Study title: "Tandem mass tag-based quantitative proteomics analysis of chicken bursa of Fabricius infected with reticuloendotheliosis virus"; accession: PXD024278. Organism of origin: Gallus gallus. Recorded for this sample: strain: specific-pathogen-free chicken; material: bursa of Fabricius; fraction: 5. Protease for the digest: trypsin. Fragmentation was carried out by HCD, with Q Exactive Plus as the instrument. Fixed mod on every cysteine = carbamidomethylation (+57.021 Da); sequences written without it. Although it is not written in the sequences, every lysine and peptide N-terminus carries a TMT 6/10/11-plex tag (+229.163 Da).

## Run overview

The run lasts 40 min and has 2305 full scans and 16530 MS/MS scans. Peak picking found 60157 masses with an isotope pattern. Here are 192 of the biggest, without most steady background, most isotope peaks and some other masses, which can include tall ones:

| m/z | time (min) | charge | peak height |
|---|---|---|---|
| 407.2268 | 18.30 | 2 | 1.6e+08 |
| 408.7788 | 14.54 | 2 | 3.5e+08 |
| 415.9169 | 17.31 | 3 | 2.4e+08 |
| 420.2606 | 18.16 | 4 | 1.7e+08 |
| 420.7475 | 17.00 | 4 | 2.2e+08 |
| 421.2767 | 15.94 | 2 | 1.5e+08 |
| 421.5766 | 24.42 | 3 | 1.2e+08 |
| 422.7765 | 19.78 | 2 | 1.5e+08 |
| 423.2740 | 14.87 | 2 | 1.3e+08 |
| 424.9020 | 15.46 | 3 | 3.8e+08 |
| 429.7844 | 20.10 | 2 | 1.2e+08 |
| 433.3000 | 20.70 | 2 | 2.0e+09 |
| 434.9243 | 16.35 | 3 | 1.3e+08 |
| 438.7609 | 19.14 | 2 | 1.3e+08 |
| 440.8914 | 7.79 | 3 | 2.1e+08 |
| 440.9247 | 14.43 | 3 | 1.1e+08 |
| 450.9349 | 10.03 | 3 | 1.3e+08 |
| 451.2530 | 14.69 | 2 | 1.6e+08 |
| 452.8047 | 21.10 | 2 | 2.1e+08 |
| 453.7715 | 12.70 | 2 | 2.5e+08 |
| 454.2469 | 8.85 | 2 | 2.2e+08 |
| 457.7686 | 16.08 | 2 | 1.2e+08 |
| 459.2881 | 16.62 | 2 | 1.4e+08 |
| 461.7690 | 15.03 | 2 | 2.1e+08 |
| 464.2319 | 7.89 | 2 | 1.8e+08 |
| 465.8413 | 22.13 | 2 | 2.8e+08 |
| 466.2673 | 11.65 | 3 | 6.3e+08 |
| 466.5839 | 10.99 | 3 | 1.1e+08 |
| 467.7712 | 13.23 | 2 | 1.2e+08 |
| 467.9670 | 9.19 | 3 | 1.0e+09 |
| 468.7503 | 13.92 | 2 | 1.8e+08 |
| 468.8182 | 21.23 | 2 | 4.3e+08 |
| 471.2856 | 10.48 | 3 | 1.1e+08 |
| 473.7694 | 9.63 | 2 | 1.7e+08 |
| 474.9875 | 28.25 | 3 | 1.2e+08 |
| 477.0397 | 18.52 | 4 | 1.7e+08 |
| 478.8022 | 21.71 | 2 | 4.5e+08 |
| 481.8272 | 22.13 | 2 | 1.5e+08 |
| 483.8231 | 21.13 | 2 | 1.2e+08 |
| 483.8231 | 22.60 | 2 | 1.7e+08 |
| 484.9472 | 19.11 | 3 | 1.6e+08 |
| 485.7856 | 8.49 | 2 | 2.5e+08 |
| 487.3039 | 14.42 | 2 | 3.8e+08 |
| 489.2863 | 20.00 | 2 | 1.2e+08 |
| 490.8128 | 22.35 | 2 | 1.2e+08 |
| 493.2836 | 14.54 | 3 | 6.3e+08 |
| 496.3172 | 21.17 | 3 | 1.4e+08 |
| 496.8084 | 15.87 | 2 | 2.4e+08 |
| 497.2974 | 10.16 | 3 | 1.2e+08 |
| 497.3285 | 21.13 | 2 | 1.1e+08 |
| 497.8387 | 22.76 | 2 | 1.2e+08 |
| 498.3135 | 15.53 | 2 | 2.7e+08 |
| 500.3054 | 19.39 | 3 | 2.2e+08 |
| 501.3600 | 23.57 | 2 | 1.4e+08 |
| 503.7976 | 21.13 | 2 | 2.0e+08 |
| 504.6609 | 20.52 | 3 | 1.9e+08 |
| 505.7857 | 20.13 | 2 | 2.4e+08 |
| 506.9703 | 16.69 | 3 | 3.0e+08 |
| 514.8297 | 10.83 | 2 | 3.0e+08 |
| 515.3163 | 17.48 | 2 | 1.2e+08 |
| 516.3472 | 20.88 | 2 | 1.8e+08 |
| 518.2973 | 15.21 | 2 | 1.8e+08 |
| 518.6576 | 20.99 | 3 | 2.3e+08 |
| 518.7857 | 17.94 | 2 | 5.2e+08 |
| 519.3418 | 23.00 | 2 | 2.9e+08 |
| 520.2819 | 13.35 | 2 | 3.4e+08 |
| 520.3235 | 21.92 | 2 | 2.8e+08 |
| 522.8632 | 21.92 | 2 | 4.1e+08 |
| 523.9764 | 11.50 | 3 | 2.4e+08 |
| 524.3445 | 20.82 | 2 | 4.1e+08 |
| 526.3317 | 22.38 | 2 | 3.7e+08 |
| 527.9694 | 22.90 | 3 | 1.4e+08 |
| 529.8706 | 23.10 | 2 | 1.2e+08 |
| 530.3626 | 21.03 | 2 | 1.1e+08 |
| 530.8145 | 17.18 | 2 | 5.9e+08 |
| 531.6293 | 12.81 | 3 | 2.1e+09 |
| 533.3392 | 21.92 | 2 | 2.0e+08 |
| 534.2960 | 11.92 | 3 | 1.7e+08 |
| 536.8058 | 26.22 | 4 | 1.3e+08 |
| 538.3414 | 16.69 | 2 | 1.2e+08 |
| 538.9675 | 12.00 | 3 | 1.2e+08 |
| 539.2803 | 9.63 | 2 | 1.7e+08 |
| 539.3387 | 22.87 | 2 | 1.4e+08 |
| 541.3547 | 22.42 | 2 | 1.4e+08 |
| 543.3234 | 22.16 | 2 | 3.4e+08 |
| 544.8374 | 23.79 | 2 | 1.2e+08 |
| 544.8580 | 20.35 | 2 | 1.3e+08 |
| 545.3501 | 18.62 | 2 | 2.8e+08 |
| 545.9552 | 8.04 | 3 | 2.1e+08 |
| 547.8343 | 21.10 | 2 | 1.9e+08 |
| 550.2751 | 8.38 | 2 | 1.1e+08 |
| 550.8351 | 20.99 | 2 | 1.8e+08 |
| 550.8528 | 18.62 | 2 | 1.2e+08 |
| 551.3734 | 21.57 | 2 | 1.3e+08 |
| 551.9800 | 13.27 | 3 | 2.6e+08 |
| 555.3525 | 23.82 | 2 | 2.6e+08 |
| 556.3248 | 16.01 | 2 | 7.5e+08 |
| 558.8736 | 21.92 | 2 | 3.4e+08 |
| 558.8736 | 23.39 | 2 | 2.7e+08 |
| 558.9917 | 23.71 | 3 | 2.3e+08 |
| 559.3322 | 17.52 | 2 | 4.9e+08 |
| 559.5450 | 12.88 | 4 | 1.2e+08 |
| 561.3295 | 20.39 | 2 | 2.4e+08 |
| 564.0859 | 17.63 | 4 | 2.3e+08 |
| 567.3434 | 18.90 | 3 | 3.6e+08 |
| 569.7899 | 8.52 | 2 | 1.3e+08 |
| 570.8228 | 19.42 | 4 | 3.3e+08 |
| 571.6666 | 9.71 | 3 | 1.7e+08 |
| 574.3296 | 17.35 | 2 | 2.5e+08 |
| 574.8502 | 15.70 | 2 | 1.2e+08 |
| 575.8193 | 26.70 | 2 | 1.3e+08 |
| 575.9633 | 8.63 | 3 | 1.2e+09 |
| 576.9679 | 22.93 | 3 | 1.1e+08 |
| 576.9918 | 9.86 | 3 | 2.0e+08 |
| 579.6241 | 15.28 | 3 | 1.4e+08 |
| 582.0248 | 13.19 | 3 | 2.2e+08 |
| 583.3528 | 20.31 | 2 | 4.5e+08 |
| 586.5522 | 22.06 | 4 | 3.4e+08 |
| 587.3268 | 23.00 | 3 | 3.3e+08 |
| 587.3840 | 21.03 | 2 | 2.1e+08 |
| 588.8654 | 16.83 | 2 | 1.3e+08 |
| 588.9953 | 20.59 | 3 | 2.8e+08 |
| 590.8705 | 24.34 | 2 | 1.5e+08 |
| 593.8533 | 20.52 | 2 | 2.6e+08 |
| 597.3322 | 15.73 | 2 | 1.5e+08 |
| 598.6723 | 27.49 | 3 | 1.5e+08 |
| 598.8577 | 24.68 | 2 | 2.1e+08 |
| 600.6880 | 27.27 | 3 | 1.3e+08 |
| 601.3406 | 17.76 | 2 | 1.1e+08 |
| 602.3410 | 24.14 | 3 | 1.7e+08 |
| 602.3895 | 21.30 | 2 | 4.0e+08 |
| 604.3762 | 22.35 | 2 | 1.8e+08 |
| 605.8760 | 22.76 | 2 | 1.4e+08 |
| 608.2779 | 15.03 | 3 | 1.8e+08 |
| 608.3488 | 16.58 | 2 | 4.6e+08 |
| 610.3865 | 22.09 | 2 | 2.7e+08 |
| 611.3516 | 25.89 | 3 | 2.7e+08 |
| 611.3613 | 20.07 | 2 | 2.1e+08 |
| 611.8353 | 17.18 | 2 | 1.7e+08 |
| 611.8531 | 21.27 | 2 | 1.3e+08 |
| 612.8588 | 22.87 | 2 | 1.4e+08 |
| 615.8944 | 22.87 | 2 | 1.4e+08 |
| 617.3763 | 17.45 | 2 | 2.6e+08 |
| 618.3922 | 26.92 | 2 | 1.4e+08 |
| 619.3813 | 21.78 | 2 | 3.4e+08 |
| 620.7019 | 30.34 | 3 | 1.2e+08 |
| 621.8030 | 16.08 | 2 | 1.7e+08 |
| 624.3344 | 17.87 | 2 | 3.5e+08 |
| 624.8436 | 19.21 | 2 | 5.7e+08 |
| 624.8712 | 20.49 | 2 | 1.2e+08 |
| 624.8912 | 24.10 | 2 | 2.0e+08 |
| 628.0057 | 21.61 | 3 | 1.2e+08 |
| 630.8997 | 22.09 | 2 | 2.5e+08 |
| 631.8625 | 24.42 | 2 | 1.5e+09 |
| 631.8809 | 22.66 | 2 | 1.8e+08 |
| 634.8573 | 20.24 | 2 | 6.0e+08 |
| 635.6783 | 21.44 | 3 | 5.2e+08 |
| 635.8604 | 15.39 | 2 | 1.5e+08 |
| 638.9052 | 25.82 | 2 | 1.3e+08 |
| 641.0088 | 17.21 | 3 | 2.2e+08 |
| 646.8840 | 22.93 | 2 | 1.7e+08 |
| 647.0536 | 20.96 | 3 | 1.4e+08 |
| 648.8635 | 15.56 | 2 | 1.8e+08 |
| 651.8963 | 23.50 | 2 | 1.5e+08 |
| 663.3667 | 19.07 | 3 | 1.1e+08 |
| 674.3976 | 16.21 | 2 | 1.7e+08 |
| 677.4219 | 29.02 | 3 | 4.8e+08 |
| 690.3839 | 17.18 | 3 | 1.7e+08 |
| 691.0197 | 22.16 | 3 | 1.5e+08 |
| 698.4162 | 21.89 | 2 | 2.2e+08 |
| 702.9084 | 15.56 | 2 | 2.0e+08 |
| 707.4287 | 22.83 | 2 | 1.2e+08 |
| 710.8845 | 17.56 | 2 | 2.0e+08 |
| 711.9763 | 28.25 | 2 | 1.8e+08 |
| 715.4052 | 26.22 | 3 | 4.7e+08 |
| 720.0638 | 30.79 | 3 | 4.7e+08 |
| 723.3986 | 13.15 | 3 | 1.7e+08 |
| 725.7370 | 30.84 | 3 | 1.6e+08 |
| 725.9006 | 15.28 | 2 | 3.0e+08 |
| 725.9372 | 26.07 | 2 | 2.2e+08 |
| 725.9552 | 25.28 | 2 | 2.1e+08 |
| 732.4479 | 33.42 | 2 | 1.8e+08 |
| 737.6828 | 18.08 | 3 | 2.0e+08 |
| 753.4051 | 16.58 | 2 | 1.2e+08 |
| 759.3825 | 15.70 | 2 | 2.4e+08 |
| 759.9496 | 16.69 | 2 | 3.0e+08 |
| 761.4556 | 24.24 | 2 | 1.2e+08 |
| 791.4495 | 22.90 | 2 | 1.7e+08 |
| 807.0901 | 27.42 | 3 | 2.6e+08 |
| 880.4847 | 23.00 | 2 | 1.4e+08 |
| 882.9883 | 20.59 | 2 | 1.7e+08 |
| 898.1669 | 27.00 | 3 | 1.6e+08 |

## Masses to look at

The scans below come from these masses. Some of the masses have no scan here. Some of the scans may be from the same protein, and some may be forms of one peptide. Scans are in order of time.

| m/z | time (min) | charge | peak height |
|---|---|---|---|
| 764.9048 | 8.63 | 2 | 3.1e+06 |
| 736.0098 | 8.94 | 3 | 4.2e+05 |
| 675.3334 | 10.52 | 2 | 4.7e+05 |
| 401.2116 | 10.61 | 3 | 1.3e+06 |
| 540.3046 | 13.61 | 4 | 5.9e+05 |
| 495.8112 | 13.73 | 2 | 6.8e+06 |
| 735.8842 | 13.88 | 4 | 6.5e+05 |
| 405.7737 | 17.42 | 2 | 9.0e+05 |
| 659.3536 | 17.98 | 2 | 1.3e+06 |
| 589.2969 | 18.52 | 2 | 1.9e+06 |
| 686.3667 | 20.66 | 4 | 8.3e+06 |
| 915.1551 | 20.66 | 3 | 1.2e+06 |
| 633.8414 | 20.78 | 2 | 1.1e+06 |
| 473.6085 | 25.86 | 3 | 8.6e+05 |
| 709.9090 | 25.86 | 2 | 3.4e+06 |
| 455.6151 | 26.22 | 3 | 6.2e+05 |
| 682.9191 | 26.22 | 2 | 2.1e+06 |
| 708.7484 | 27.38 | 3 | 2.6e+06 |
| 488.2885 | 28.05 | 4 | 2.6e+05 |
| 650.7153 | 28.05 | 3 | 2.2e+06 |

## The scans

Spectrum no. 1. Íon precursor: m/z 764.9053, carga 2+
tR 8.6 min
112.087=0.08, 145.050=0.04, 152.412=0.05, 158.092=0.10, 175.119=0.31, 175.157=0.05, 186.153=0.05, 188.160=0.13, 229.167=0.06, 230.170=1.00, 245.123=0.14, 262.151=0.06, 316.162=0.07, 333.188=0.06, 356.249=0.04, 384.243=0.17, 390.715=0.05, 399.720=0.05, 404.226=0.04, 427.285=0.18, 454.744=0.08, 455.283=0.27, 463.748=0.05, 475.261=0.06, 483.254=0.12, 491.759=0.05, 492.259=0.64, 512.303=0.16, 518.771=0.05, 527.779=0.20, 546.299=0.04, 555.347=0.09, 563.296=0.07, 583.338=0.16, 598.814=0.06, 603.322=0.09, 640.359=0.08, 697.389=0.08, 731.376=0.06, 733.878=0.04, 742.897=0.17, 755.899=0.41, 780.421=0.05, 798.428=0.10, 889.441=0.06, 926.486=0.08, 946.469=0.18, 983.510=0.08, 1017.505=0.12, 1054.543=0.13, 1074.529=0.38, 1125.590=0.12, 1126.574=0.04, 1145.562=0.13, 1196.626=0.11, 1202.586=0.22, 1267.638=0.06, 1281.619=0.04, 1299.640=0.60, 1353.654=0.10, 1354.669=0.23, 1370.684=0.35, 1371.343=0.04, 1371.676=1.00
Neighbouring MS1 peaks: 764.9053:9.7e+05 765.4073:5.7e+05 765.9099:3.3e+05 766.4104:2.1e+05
Peptide call: PGAGAGGTQGAAAASR [highly likely]
Peak assignments: y(1) (175.12), y(2) (262.15), y(3) (333.19), y(4) (404.23), y(5) (475.26), y(6) (546.30), y(7) (603.32), y(8) (731.38), y(10) (889.44), y(11) (946.47), y(12) (1017.51), y(13) (1074.53), y(14) (1145.56), y(15) (1202.59), b(2) (384.24), b(3) (455.28), b(4) (512.30), b(5) (583.34), b(6) (640.36), b(7) (697.39), b(8) (798.43), b(9) (926.49), b(10) (983.51), b(11) (1054.54), b(12) (1125.59), b(13) (1196.63), b(15) (1354.67), y(1)-NH3 (158.09), y(2)-NH3 (245.12), y(3)-NH3 (316.16), b(8)-H2O (780.42), a(2) (356.25), a(3) (427.29), a(5) (555.35), parent-H2O(2+) (755.90), immonium R-NH3 (112.09), intact tag (230.17)

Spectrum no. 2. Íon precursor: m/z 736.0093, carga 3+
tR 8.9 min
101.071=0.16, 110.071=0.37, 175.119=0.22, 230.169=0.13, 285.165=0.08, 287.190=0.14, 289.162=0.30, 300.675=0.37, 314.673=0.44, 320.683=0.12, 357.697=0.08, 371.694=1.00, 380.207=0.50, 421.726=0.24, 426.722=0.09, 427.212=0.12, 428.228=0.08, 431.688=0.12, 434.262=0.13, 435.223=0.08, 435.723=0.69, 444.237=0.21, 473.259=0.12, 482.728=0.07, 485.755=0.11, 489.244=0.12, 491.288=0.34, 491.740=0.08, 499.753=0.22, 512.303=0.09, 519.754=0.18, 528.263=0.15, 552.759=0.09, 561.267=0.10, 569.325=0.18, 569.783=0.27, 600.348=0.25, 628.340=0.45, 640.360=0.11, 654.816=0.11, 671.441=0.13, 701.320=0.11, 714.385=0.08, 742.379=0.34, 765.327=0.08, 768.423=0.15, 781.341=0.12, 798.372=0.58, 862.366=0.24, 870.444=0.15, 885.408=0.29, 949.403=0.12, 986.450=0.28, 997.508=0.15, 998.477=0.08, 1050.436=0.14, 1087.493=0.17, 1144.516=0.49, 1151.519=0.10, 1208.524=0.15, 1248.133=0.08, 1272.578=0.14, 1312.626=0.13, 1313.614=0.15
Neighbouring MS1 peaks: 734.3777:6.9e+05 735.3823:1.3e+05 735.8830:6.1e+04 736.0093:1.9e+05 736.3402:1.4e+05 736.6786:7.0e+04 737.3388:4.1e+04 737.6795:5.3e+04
Peptide call: GFGHNQQGTTSPM[Oxidation]EAENR [almost certain]
Peak assignments: y(1) (175.12), y(2) (289.16), y(4) (489.24), y(6) (765.33), y(7) (862.37), y(7)(2+) (431.69), y(8) (949.40), y(9) (1050.44), y(10) (1151.52), y(11) (1208.52), b(1) (287.19), b(2) (434.26), b(3) (491.29), b(4) (628.34), b(4)(2+) (314.67), b(5) (742.38), b(5)(2+) (371.69), b(6) (870.44), b(6)(2+) (435.72), b(7)(2+) (499.75), b(8)(2+) (528.26), y(6)-CH4SO (701.32), y(7)-CH4SO (798.37), y(8)-CH4SO (885.41), y(9)-CH4SO (986.45), y(10)-CH4SO (1087.49), y(11)-CH4SO (1144.52), y(12)-CH4SO (1272.58), y(14)-NH3(2+) (781.34), b(6)-H2O(2+) (426.72), b(6)-NH3(2+) (427.21), b(8)-NH3(2+) (519.75), b(9)-H2O(2+) (569.78), a(4) (600.35), a(5) (714.39), immonium Q (101.07), immonium H (110.07), intact tag (230.17)

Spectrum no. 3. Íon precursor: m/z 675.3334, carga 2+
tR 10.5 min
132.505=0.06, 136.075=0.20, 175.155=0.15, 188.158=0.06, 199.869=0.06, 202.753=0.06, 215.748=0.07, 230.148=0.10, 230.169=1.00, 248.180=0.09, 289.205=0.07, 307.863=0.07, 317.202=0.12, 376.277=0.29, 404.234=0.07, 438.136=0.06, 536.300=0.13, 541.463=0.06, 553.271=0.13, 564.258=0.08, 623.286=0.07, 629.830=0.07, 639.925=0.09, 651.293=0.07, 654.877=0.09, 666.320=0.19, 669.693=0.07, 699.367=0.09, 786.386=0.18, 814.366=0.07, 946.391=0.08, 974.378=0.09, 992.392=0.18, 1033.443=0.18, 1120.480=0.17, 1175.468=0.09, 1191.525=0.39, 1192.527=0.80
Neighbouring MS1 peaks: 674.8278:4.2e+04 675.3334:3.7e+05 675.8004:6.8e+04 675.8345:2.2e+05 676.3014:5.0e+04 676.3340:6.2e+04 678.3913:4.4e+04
Peptide call: SSCSYCK [almost certain]
Peak assignments: y(1) (376.28), y(2) (536.30), y(3) (699.37), b(1) (317.20), b(2) (404.23), b(3) (564.26), b(4) (651.29), b(5) (814.37), b(6) (974.38), a(1) (289.21), a(6) (946.39), parent-H2O(2+) (666.32), immonium Y (136.08), intact tag (230.17)

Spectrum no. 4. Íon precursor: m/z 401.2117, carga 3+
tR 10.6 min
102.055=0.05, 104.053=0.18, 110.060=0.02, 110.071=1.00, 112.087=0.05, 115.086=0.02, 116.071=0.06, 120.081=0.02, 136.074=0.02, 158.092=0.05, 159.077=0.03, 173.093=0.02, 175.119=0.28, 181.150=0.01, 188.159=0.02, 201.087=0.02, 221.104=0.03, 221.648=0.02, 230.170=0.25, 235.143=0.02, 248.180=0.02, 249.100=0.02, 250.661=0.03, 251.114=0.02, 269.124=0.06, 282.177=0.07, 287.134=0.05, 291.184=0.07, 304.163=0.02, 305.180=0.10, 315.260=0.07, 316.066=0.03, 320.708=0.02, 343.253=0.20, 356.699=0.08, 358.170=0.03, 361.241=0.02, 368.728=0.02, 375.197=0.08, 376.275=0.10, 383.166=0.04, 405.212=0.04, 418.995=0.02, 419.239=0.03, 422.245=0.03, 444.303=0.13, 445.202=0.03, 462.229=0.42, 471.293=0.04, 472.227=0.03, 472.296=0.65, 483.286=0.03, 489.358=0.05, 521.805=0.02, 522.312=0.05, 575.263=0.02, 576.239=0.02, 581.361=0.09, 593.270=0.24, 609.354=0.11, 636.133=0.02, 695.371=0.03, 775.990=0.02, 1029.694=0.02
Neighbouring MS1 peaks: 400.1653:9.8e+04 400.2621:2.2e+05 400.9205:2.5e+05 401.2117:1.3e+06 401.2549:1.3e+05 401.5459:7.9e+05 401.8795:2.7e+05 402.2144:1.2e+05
Peptide call: LEHMSAER [almost certain]
Peak assignments: y(1) (175.12), y(2) (304.16), y(3) (375.20), y(4) (462.23), y(5) (593.27), b(1) (343.25), b(2) (472.30), b(3) (609.35), b(3)(2+) (305.18), y(1)-NH3 (158.09), y(2)-NH3 (287.13), y(3)-NH3 (358.17), y(4)-NH3 (445.20), y(5)-H2O (575.26), y(5)-NH3 (576.24), b(5)-H2O(2+) (405.21), a(1) (315.26), a(2) (444.30), a(3) (581.36), internal SA (159.08), internal AE-CO (173.09), internal AE (201.09), immonium E (102.06), immonium M (104.05), immonium H (110.07), immonium R-NH3 (112.09), intact tag (230.17)

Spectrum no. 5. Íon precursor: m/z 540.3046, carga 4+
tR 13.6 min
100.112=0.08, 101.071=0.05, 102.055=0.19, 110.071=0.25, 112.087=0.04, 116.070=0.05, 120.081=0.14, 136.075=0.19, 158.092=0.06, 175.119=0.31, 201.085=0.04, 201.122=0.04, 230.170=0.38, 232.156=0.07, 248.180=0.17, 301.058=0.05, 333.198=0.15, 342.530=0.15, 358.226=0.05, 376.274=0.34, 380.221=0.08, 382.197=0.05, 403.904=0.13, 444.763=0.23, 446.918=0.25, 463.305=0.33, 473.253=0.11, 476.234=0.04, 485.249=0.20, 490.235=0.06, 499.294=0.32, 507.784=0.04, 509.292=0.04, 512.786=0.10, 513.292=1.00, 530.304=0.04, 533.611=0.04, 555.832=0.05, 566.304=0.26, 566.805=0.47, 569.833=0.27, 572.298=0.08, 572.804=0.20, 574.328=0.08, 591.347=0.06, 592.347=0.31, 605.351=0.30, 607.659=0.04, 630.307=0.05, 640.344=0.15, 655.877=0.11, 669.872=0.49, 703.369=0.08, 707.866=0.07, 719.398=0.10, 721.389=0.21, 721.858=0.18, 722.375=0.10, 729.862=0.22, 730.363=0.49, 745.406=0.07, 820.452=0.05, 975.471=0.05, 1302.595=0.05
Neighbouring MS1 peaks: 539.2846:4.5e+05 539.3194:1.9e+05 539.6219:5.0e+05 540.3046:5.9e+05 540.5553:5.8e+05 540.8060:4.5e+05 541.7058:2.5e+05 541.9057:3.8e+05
Peptide call: not identified

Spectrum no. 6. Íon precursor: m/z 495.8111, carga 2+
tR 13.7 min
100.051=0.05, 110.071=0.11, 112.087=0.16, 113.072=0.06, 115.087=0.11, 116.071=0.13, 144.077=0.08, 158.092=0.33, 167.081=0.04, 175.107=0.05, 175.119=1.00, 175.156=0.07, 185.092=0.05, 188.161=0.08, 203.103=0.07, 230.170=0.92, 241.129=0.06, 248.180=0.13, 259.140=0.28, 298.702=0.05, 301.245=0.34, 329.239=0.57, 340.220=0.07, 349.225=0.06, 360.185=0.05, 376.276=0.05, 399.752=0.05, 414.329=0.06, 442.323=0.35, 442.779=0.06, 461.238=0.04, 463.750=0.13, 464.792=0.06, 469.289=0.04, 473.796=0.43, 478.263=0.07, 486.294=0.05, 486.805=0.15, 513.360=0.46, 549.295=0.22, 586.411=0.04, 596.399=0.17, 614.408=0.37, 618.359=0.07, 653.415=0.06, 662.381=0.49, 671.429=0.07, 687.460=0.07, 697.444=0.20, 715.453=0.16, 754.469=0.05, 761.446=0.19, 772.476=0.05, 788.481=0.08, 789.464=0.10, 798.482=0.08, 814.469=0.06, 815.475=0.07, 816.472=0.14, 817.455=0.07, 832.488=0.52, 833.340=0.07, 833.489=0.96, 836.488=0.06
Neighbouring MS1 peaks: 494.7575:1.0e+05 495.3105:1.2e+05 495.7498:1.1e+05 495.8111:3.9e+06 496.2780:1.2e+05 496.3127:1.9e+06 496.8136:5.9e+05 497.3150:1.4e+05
Peptide call: VLATTTR [almost certain]
Peak assignments: y(1) (175.12), y(4) (478.26), y(5) (549.30), y(6) (662.38), b(1) (329.24), b(2) (442.32), b(3) (513.36), b(4) (614.41), b(5) (715.45), y(1)-NH3 (158.09), y(2)-NH3 (259.14), y(3)-NH3 (360.19), y(4)-NH3 (461.24), b(4)-H2O (596.40), b(5)-H2O (697.44), a(1) (301.25), a(2) (414.33), a(4) (586.41), a(5) (687.46), parent-H2O(2+) (486.81), internal TT-CO (175.11), internal TT-H2O (185.09), internal TT (203.10), immonium R-NH3 (112.09), intact tag (230.17)

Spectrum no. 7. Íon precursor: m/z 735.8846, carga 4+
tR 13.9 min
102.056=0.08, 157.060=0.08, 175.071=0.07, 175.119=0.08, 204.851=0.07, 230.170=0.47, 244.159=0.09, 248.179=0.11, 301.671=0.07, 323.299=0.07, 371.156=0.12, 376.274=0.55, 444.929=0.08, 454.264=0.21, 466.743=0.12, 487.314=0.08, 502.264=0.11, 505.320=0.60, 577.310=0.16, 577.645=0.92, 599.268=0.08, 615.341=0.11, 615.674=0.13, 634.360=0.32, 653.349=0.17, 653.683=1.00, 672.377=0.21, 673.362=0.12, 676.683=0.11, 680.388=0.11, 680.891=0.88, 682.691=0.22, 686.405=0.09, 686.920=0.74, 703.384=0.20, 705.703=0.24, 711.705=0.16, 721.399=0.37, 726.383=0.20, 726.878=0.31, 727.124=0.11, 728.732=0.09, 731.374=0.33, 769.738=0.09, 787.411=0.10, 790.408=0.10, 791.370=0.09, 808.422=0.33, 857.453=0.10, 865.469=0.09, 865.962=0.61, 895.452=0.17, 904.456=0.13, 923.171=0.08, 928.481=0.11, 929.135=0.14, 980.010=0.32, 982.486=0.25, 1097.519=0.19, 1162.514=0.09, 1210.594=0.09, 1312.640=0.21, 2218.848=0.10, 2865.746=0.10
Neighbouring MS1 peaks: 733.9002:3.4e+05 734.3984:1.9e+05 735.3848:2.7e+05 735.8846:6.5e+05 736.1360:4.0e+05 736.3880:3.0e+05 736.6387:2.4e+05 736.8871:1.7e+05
Peptide call: RSEVCAAKPGTDLN[Deamidated]SSSSEEK [almost certain]
Peak assignments: y(1) (376.27), y(2) (505.32), y(3) (634.36), y(4) (721.40), y(5) (808.42), y(6) (895.45), y(7) (982.49), y(8) (1097.52), y(9) (1210.59), b(3)(2+) (301.67), b(6)(2+) (466.74), b(7)(2+) (502.26), b(8)(2+) (680.89), b(8)(3+) (454.26), b(12)(2+) (865.96), b(12)(3+) (577.65), b(13)(3+) (615.34), b(14)(2+) (980.01), b(14)(3+) (653.68), b(15)(3+) (682.69), b(16)(3+) (711.71), b(18)(3+) (769.74), y(2)-H2O (487.31), y(2)-H2O(2+) (244.16), y(4)-H2O (703.38), y(5)-H2O (790.41), b(8)-NH3(2+) (672.38), b(12)-NH3(2+) (857.45), parent-H2O(4+) (731.37), internal SS-H2O (157.06), internal SS (175.07), internal PGTD (371.16), internal PGTDLN[Deamidated] (599.27), immonium E (102.06), intact tag (230.17), b(13)(3+) iso1 (615.67)

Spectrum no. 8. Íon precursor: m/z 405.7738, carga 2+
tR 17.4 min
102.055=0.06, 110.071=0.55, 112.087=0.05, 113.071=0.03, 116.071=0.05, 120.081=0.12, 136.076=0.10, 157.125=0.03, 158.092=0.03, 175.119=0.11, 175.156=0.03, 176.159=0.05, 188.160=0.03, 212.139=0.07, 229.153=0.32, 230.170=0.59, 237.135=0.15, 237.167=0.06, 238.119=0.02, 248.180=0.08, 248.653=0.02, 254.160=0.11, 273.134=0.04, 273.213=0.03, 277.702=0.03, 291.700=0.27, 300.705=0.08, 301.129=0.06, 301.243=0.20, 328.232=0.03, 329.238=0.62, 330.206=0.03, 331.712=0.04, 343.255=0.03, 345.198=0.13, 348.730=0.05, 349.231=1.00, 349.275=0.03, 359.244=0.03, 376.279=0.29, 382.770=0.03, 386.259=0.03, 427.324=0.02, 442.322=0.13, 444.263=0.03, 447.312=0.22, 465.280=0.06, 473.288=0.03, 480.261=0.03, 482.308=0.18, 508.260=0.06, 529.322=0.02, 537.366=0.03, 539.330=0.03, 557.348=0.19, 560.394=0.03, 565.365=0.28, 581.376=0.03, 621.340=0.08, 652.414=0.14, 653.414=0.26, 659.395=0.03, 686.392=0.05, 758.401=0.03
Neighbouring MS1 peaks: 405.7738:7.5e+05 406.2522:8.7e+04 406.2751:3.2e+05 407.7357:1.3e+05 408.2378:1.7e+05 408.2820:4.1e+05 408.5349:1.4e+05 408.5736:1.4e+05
Peptide call: unidentified

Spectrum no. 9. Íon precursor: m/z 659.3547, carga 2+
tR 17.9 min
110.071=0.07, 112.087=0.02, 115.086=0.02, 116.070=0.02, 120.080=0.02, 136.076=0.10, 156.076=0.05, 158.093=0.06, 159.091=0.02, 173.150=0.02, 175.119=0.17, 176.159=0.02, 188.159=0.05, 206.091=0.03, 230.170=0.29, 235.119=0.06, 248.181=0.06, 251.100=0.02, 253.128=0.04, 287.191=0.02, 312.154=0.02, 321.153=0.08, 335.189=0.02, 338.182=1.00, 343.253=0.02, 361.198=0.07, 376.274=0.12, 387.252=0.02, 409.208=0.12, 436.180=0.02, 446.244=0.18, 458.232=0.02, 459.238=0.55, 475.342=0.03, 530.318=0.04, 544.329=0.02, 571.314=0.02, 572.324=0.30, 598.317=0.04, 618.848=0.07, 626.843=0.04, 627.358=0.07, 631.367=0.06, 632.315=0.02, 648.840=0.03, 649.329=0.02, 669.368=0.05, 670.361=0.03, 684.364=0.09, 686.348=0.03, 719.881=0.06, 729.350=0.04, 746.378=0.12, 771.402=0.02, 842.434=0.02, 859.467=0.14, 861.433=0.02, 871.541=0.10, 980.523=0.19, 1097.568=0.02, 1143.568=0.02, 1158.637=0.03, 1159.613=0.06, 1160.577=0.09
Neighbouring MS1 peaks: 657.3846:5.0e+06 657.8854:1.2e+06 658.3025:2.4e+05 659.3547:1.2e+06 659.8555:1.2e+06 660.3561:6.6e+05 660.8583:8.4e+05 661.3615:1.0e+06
Peptide call: GGDIPPVDYR [almost certain]
Peak assignments: y(1) (175.12), y(2) (338.18), y(5) (649.33), y(6) (746.38), y(7) (859.47), b(1) (287.19), b(3) (459.24), b(4) (572.32), b(5) (669.37), b(8) (980.52), y(1)-NH3 (158.09), y(2)-NH3 (321.15), y(3)-NH3 (436.18), y(6)-NH3 (729.35), y(7)-NH3 (842.43), a(4) (544.33), internal PVD (312.15), internal PPVD (409.21), immonium R-NH3 (112.09), immonium Y (136.08), intact tag (230.17)

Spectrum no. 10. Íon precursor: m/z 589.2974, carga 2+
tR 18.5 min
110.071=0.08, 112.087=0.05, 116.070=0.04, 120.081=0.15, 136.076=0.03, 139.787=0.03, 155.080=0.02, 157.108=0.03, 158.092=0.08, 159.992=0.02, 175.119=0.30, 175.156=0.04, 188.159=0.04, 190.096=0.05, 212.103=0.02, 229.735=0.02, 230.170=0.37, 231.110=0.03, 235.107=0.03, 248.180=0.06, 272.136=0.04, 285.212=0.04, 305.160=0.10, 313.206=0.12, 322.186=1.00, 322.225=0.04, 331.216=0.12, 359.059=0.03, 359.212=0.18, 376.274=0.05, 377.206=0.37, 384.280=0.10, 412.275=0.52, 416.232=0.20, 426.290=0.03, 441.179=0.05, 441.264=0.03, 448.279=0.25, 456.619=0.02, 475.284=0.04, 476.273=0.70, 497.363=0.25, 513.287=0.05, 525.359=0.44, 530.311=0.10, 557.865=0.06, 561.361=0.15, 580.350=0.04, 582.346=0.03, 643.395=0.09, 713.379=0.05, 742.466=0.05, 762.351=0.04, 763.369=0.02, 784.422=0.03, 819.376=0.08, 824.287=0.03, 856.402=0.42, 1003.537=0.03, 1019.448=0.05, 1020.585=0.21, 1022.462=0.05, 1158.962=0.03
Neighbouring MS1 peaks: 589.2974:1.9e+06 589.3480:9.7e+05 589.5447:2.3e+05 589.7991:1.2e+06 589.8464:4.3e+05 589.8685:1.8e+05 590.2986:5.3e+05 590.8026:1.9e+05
Peptide call: EGPPMDFR [about even]
Peak assignments: y(1) (175.12), y(2) (322.19), y(6) (762.35), y(7) (819.38), b(1) (359.21), b(2) (416.23), b(3) (513.29), b(6) (856.40), y(1)-H2O (157.11), y(1)-NH3 (158.09), y(2)-NH3 (305.16), a(1) (331.22), internal PPMD (441.18), immonium R-NH3 (112.09), immonium F (120.08), intact tag (230.17)

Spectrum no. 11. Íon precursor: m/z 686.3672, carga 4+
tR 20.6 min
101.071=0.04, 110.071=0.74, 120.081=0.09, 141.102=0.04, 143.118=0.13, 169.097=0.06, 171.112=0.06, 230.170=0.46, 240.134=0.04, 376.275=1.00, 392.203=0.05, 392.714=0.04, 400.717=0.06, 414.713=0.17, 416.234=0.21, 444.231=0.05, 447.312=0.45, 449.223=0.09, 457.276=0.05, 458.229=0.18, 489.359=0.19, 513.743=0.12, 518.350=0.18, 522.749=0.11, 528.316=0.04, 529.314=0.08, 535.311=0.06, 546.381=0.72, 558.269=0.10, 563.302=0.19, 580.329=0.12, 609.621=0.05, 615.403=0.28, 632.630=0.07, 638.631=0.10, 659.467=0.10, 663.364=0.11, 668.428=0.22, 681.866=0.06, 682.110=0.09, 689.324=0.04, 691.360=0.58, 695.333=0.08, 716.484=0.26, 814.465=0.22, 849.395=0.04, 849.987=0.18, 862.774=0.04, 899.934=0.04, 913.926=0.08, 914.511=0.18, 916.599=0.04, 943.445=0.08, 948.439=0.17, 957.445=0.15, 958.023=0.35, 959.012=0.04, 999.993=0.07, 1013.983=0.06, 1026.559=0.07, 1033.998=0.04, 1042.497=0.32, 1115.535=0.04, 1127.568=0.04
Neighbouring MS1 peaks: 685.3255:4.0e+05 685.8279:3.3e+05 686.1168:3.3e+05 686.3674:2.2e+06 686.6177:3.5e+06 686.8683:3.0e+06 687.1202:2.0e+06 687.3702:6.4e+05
Peptide call: GEFQHSEAPAREEESLGLGLK [almost certain]
Peak assignments: y(1) (376.28), y(2) (489.36), y(3) (546.38), y(4) (659.47), y(5) (716.48), y(7) (916.60), y(13)(2+) (814.47), y(14)(2+) (849.99), y(15)(2+) (914.51), y(16)(2+) (958.02), b(2) (416.23), b(3) (563.30), b(4) (691.36), b(5)(2+) (414.71), b(6)(2+) (458.23), b(7)(2+) (522.75), b(8) (1115.54), b(8)(2+) (558.27), b(14)(2+) (913.93), b(14)(3+) (609.62), b(15)(2+) (957.45), b(15)(3+) (638.63), b(16)(2+) (1013.98), b(17)(2+) (1042.50), b(17)(3+) (695.33), b(6)-H2O(2+) (449.22), b(7)-H2O(2+) (513.74), b(15)-H2O(2+) (948.44), a(3) (535.31), a(4) (663.36), parent-H2O(4+) (681.87), parent-NH3(4+) (682.11), internal AP-CO (141.10), internal LG-CO (143.12), internal AP (169.10), internal LG (171.11), internal APA (240.13), immonium Q (101.07), immonium H (110.07), immonium F (120.08), intact tag (230.17)

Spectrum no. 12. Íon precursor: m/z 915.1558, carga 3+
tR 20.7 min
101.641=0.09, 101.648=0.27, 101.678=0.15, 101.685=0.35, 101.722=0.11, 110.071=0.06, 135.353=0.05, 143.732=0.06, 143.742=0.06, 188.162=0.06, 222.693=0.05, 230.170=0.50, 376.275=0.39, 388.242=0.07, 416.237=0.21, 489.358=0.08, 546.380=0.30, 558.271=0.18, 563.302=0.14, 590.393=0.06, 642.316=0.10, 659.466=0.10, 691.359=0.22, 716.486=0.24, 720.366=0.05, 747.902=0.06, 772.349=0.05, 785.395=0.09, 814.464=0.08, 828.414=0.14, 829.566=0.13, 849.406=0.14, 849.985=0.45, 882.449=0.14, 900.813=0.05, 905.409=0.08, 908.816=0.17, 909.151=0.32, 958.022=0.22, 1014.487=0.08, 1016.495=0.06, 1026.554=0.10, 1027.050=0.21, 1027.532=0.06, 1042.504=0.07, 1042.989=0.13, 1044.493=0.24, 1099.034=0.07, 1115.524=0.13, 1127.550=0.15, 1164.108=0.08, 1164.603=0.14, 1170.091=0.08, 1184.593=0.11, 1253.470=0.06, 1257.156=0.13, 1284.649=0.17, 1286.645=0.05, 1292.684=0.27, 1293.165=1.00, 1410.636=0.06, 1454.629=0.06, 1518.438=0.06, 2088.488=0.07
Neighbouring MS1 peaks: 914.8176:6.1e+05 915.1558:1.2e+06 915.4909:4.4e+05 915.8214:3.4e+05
Peptide call: GEFQHSEAPAREEESLGLGLK at M+1 [almost certain]
Peak assignments: y(1) (376.28), y(2) (489.36), y(3) (546.38), y(4) (659.47), y(5) (716.49), y(6) (829.57), y(13)(2+) (814.46), y(14)(2+) (849.99), y(16)(2+) (958.02), y(17)(2+) (1026.55), y(19)(2+) (1164.11), b(2) (416.24), b(3) (563.30), b(4) (691.36), b(5) (828.41), b(7) (1044.49), b(8) (1115.52), b(8)(2+) (558.27), b(10)(2+) (642.32), b(11)(2+) (720.37), b(13)(2+) (849.41), b(17)(2+) (1042.50), b(18)(2+) (1099.03), b(19)(2+) (1127.55), b(14)-NH3(2+) (905.41), a(2) (388.24), a(7) (1016.50), parent-H2O(3+) (908.82), parent-NH3(3+) (909.15), immonium H (110.07), intact tag (230.17), y(17)(2+) iso1 (1027.05), y(19)(2+) iso1 (1164.60)

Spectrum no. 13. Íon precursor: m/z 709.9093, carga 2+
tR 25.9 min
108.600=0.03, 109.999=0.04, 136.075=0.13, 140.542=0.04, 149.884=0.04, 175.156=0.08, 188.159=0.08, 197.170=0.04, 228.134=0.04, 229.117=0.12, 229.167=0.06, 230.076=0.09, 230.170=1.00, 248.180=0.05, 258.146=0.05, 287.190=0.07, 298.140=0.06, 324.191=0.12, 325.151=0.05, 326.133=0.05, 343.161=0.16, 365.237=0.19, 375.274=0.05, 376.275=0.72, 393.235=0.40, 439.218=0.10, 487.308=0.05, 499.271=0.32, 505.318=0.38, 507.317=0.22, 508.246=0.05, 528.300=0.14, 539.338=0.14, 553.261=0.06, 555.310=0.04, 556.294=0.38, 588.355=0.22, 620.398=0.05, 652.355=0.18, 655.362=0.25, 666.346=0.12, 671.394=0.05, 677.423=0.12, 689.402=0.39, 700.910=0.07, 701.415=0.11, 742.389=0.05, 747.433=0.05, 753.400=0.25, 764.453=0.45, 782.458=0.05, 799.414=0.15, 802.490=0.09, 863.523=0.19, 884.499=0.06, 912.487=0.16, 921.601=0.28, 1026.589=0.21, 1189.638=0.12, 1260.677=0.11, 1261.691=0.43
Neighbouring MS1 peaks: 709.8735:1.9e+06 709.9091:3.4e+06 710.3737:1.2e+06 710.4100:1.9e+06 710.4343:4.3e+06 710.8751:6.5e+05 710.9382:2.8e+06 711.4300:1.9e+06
Peptide call: YYVSGLMK [almost certain]
Peak assignments: y(1) (376.28), y(2) (507.32), y(3) (620.40), y(4) (677.42), y(5) (764.45), y(6) (863.52), y(7) (1026.59), b(1) (393.24), b(2) (556.29), b(3) (655.36), b(4) (742.39), b(5) (799.41), b(6) (912.49), y(5)-NH3 (747.43), a(1) (365.24), a(2) (528.30), parent-H2O(2+) (700.91), internal SGL (258.15), immonium Y (136.08), intact tag (230.17), parent-H2O(2+) iso1 (701.42)

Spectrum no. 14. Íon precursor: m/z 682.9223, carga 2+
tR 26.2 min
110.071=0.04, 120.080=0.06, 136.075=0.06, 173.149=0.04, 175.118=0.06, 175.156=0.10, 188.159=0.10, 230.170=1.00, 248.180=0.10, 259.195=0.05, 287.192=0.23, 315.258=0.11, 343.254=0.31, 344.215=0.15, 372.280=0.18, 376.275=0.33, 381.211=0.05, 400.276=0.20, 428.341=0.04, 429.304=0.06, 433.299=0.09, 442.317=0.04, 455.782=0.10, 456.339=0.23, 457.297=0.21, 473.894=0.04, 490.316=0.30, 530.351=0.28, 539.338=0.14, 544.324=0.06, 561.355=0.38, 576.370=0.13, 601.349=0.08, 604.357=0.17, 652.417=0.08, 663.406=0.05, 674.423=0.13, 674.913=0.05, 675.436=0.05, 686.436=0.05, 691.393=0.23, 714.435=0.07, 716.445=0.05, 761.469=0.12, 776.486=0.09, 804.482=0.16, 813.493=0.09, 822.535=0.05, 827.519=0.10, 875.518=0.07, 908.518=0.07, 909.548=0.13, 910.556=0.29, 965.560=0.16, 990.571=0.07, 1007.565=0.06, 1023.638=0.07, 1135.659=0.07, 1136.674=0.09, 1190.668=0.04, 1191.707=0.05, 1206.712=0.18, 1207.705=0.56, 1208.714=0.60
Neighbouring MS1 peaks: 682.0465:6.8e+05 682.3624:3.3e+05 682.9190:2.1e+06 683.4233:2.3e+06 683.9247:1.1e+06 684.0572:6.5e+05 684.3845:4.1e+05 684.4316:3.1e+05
Peptide call: GLGFSIAGGK [highly likely]
Peak assignments: y(1) (376.28), y(2) (433.30), y(3) (490.32), y(4) (561.36), y(6) (761.47), y(8) (965.56), b(1) (287.19), b(2) (400.28), b(3) (457.30), b(4) (604.36), b(5) (691.39), b(6) (804.48), b(7) (875.52), y(4)-NH3 (544.32), a(1) (259.20), a(2) (372.28), a(3) (429.30), a(4) (576.37), a(5) (663.41), a(6) (776.49), immonium F (120.08), intact tag (230.17)
Probable second peptide in the scan: ILPPSVPGK/2 at m/z 683.45, with b(2) (456.34), y(3) (530.35), y(5) (716.45), y(7) (910.56), y(8) (1023.64)

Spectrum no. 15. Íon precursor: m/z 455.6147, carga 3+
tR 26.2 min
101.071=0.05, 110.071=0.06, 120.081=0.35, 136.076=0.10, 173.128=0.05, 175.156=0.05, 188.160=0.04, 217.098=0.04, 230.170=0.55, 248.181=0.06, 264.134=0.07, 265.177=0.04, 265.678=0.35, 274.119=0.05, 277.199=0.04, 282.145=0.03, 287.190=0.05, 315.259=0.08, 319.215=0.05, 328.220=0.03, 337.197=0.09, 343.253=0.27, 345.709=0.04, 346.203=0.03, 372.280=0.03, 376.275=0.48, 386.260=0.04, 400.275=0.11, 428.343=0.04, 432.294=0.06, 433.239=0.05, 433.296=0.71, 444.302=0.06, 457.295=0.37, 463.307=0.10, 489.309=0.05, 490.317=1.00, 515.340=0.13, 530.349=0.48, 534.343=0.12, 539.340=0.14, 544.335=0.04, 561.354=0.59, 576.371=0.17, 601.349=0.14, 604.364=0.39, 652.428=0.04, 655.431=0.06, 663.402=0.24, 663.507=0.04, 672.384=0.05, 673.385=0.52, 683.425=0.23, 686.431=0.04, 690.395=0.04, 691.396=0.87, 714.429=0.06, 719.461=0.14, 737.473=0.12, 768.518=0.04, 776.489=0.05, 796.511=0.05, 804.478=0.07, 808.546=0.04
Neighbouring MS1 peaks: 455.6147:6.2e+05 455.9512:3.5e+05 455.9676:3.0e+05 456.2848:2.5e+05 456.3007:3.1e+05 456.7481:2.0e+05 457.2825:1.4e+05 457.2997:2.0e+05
Same neutral mass as scan 14, at another charge and at about the same time. Recurring here: that scan's b(3), b(4), b(5), b(6), y(1), y(2), y(3) and y(4).
Peptide call: GLGFSIAGGK [almost certain]
Peak assignments: y(1) (376.28), y(2) (433.30), y(3) (490.32), y(4) (561.35), b(1) (287.19), b(2) (400.28), b(3) (457.30), b(4) (604.36), b(5) (691.40), b(6) (804.48), b(5)-H2O (673.39), a(2) (372.28), a(4) (576.37), a(5) (663.40), a(6) (776.49), immonium F (120.08), intact tag (230.17)

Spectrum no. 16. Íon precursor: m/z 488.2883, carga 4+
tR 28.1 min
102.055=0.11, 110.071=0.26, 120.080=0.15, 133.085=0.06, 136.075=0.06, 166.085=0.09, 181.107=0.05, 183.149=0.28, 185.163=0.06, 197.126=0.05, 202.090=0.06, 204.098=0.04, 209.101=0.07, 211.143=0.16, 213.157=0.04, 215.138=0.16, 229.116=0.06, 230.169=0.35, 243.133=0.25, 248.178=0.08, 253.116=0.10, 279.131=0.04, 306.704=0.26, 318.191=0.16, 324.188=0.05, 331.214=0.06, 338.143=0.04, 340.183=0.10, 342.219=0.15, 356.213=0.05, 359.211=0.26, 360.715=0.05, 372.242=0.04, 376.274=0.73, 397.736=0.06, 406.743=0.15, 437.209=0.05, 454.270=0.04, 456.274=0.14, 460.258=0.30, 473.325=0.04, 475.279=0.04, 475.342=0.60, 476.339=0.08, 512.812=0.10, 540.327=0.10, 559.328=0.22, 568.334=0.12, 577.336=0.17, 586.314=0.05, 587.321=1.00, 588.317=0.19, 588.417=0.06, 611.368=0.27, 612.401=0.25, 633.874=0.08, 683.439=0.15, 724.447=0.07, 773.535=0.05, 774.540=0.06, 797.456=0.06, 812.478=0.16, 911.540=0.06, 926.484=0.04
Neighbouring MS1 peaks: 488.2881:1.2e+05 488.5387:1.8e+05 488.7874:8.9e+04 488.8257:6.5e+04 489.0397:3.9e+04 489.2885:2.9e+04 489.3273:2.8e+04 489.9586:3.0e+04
Peptide call: EEVPLELVEAHVK [almost certain]
Peak assignments: y(1) (376.27), y(2) (475.34), y(3) (612.40), y(3)(2+) (306.70), y(4) (683.44), y(4)(2+) (342.22), y(5) (812.48), y(5)(2+) (406.74), y(6) (911.54), y(6)(2+) (456.27), y(7)(2+) (512.81), y(8)(2+) (577.34), y(9)(2+) (633.87), b(1) (359.21), b(3) (587.32), b(5) (797.46), y(5)-H2O(2+) (397.74), y(8)-H2O(2+) (568.33), a(1) (331.21), a(2) (460.26), a(3) (559.33), internal AH-CO (181.11), internal PL-CO (183.15), internal LV-CO (185.16), internal VP (197.13), internal AH (209.10), internal PL (211.14), internal LV (213.16), internal LE-CO (215.14), internal EV (229.12), internal LE (243.13), internal EAH (338.14), internal PLE (340.18), internal VEAH (437.21), immonium E (102.06), immonium H (110.07), intact tag (230.17)

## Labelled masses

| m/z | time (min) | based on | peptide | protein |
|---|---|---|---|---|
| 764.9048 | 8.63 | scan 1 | PGAGAGGTQGAAAASR | - |
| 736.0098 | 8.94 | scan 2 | GFGHNQQGTTSPM[Oxidation]EAENR | RBM6 |
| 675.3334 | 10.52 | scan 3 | SSCSYCK | RBM6 |
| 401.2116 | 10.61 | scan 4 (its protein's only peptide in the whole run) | LEHMSAER | TUBGCP2 (rests on one peptide) |
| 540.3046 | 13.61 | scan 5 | no label | - |
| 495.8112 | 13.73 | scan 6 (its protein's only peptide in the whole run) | VLATTTR | EXOSC5 (rests on one peptide) |
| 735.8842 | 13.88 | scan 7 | RSEVCAAKPGTDLN[Deamidated]SSSSEEK | SCRIB |
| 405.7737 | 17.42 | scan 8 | no label | - |
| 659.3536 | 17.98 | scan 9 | GGDIPPVDYR | RBM6 |
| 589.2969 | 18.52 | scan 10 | EGPPMDFR (only a guess) | RBM6, if the peptide is right |
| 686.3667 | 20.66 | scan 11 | GEFQHSEAPAREEESLGLGLK | RBM6 |
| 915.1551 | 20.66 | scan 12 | GEFQHSEAPAREEESLGLGLK at M+1 | RBM6 |
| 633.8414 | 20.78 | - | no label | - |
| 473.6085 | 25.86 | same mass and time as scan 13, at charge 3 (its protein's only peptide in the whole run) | YYVSGLMK | APMAP (rests on one peptide) |
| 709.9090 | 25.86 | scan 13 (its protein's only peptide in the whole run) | YYVSGLMK | APMAP (rests on one peptide) |
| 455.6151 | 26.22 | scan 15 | GLGFSIAGGK | SCRIB |
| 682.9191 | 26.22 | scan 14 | GLGFSIAGGK | SCRIB |
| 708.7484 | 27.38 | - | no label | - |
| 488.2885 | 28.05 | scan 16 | EEVPLELVEAHVK | SMARCC1 |
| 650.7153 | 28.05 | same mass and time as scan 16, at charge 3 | EEVPLELVEAHVK | SMARCC1 |

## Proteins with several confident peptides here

- Scans 2, 3, 9, 11 and 12: 4 peptides of RNA binding motif protein 6 (RBM6, A0A1D5PAD2). These scans cover residues 148-157, 333-353, 575-581 and 1126-1143 of its 1180 residues. Scan 10 may belong here too.
- Scans 7, 14 and 15: 2 peptides of Protein scribble homolog (SCRIB, A0A8V0XTC7). These scans cover residues 491-511 and 856-865 of its 1894 residues.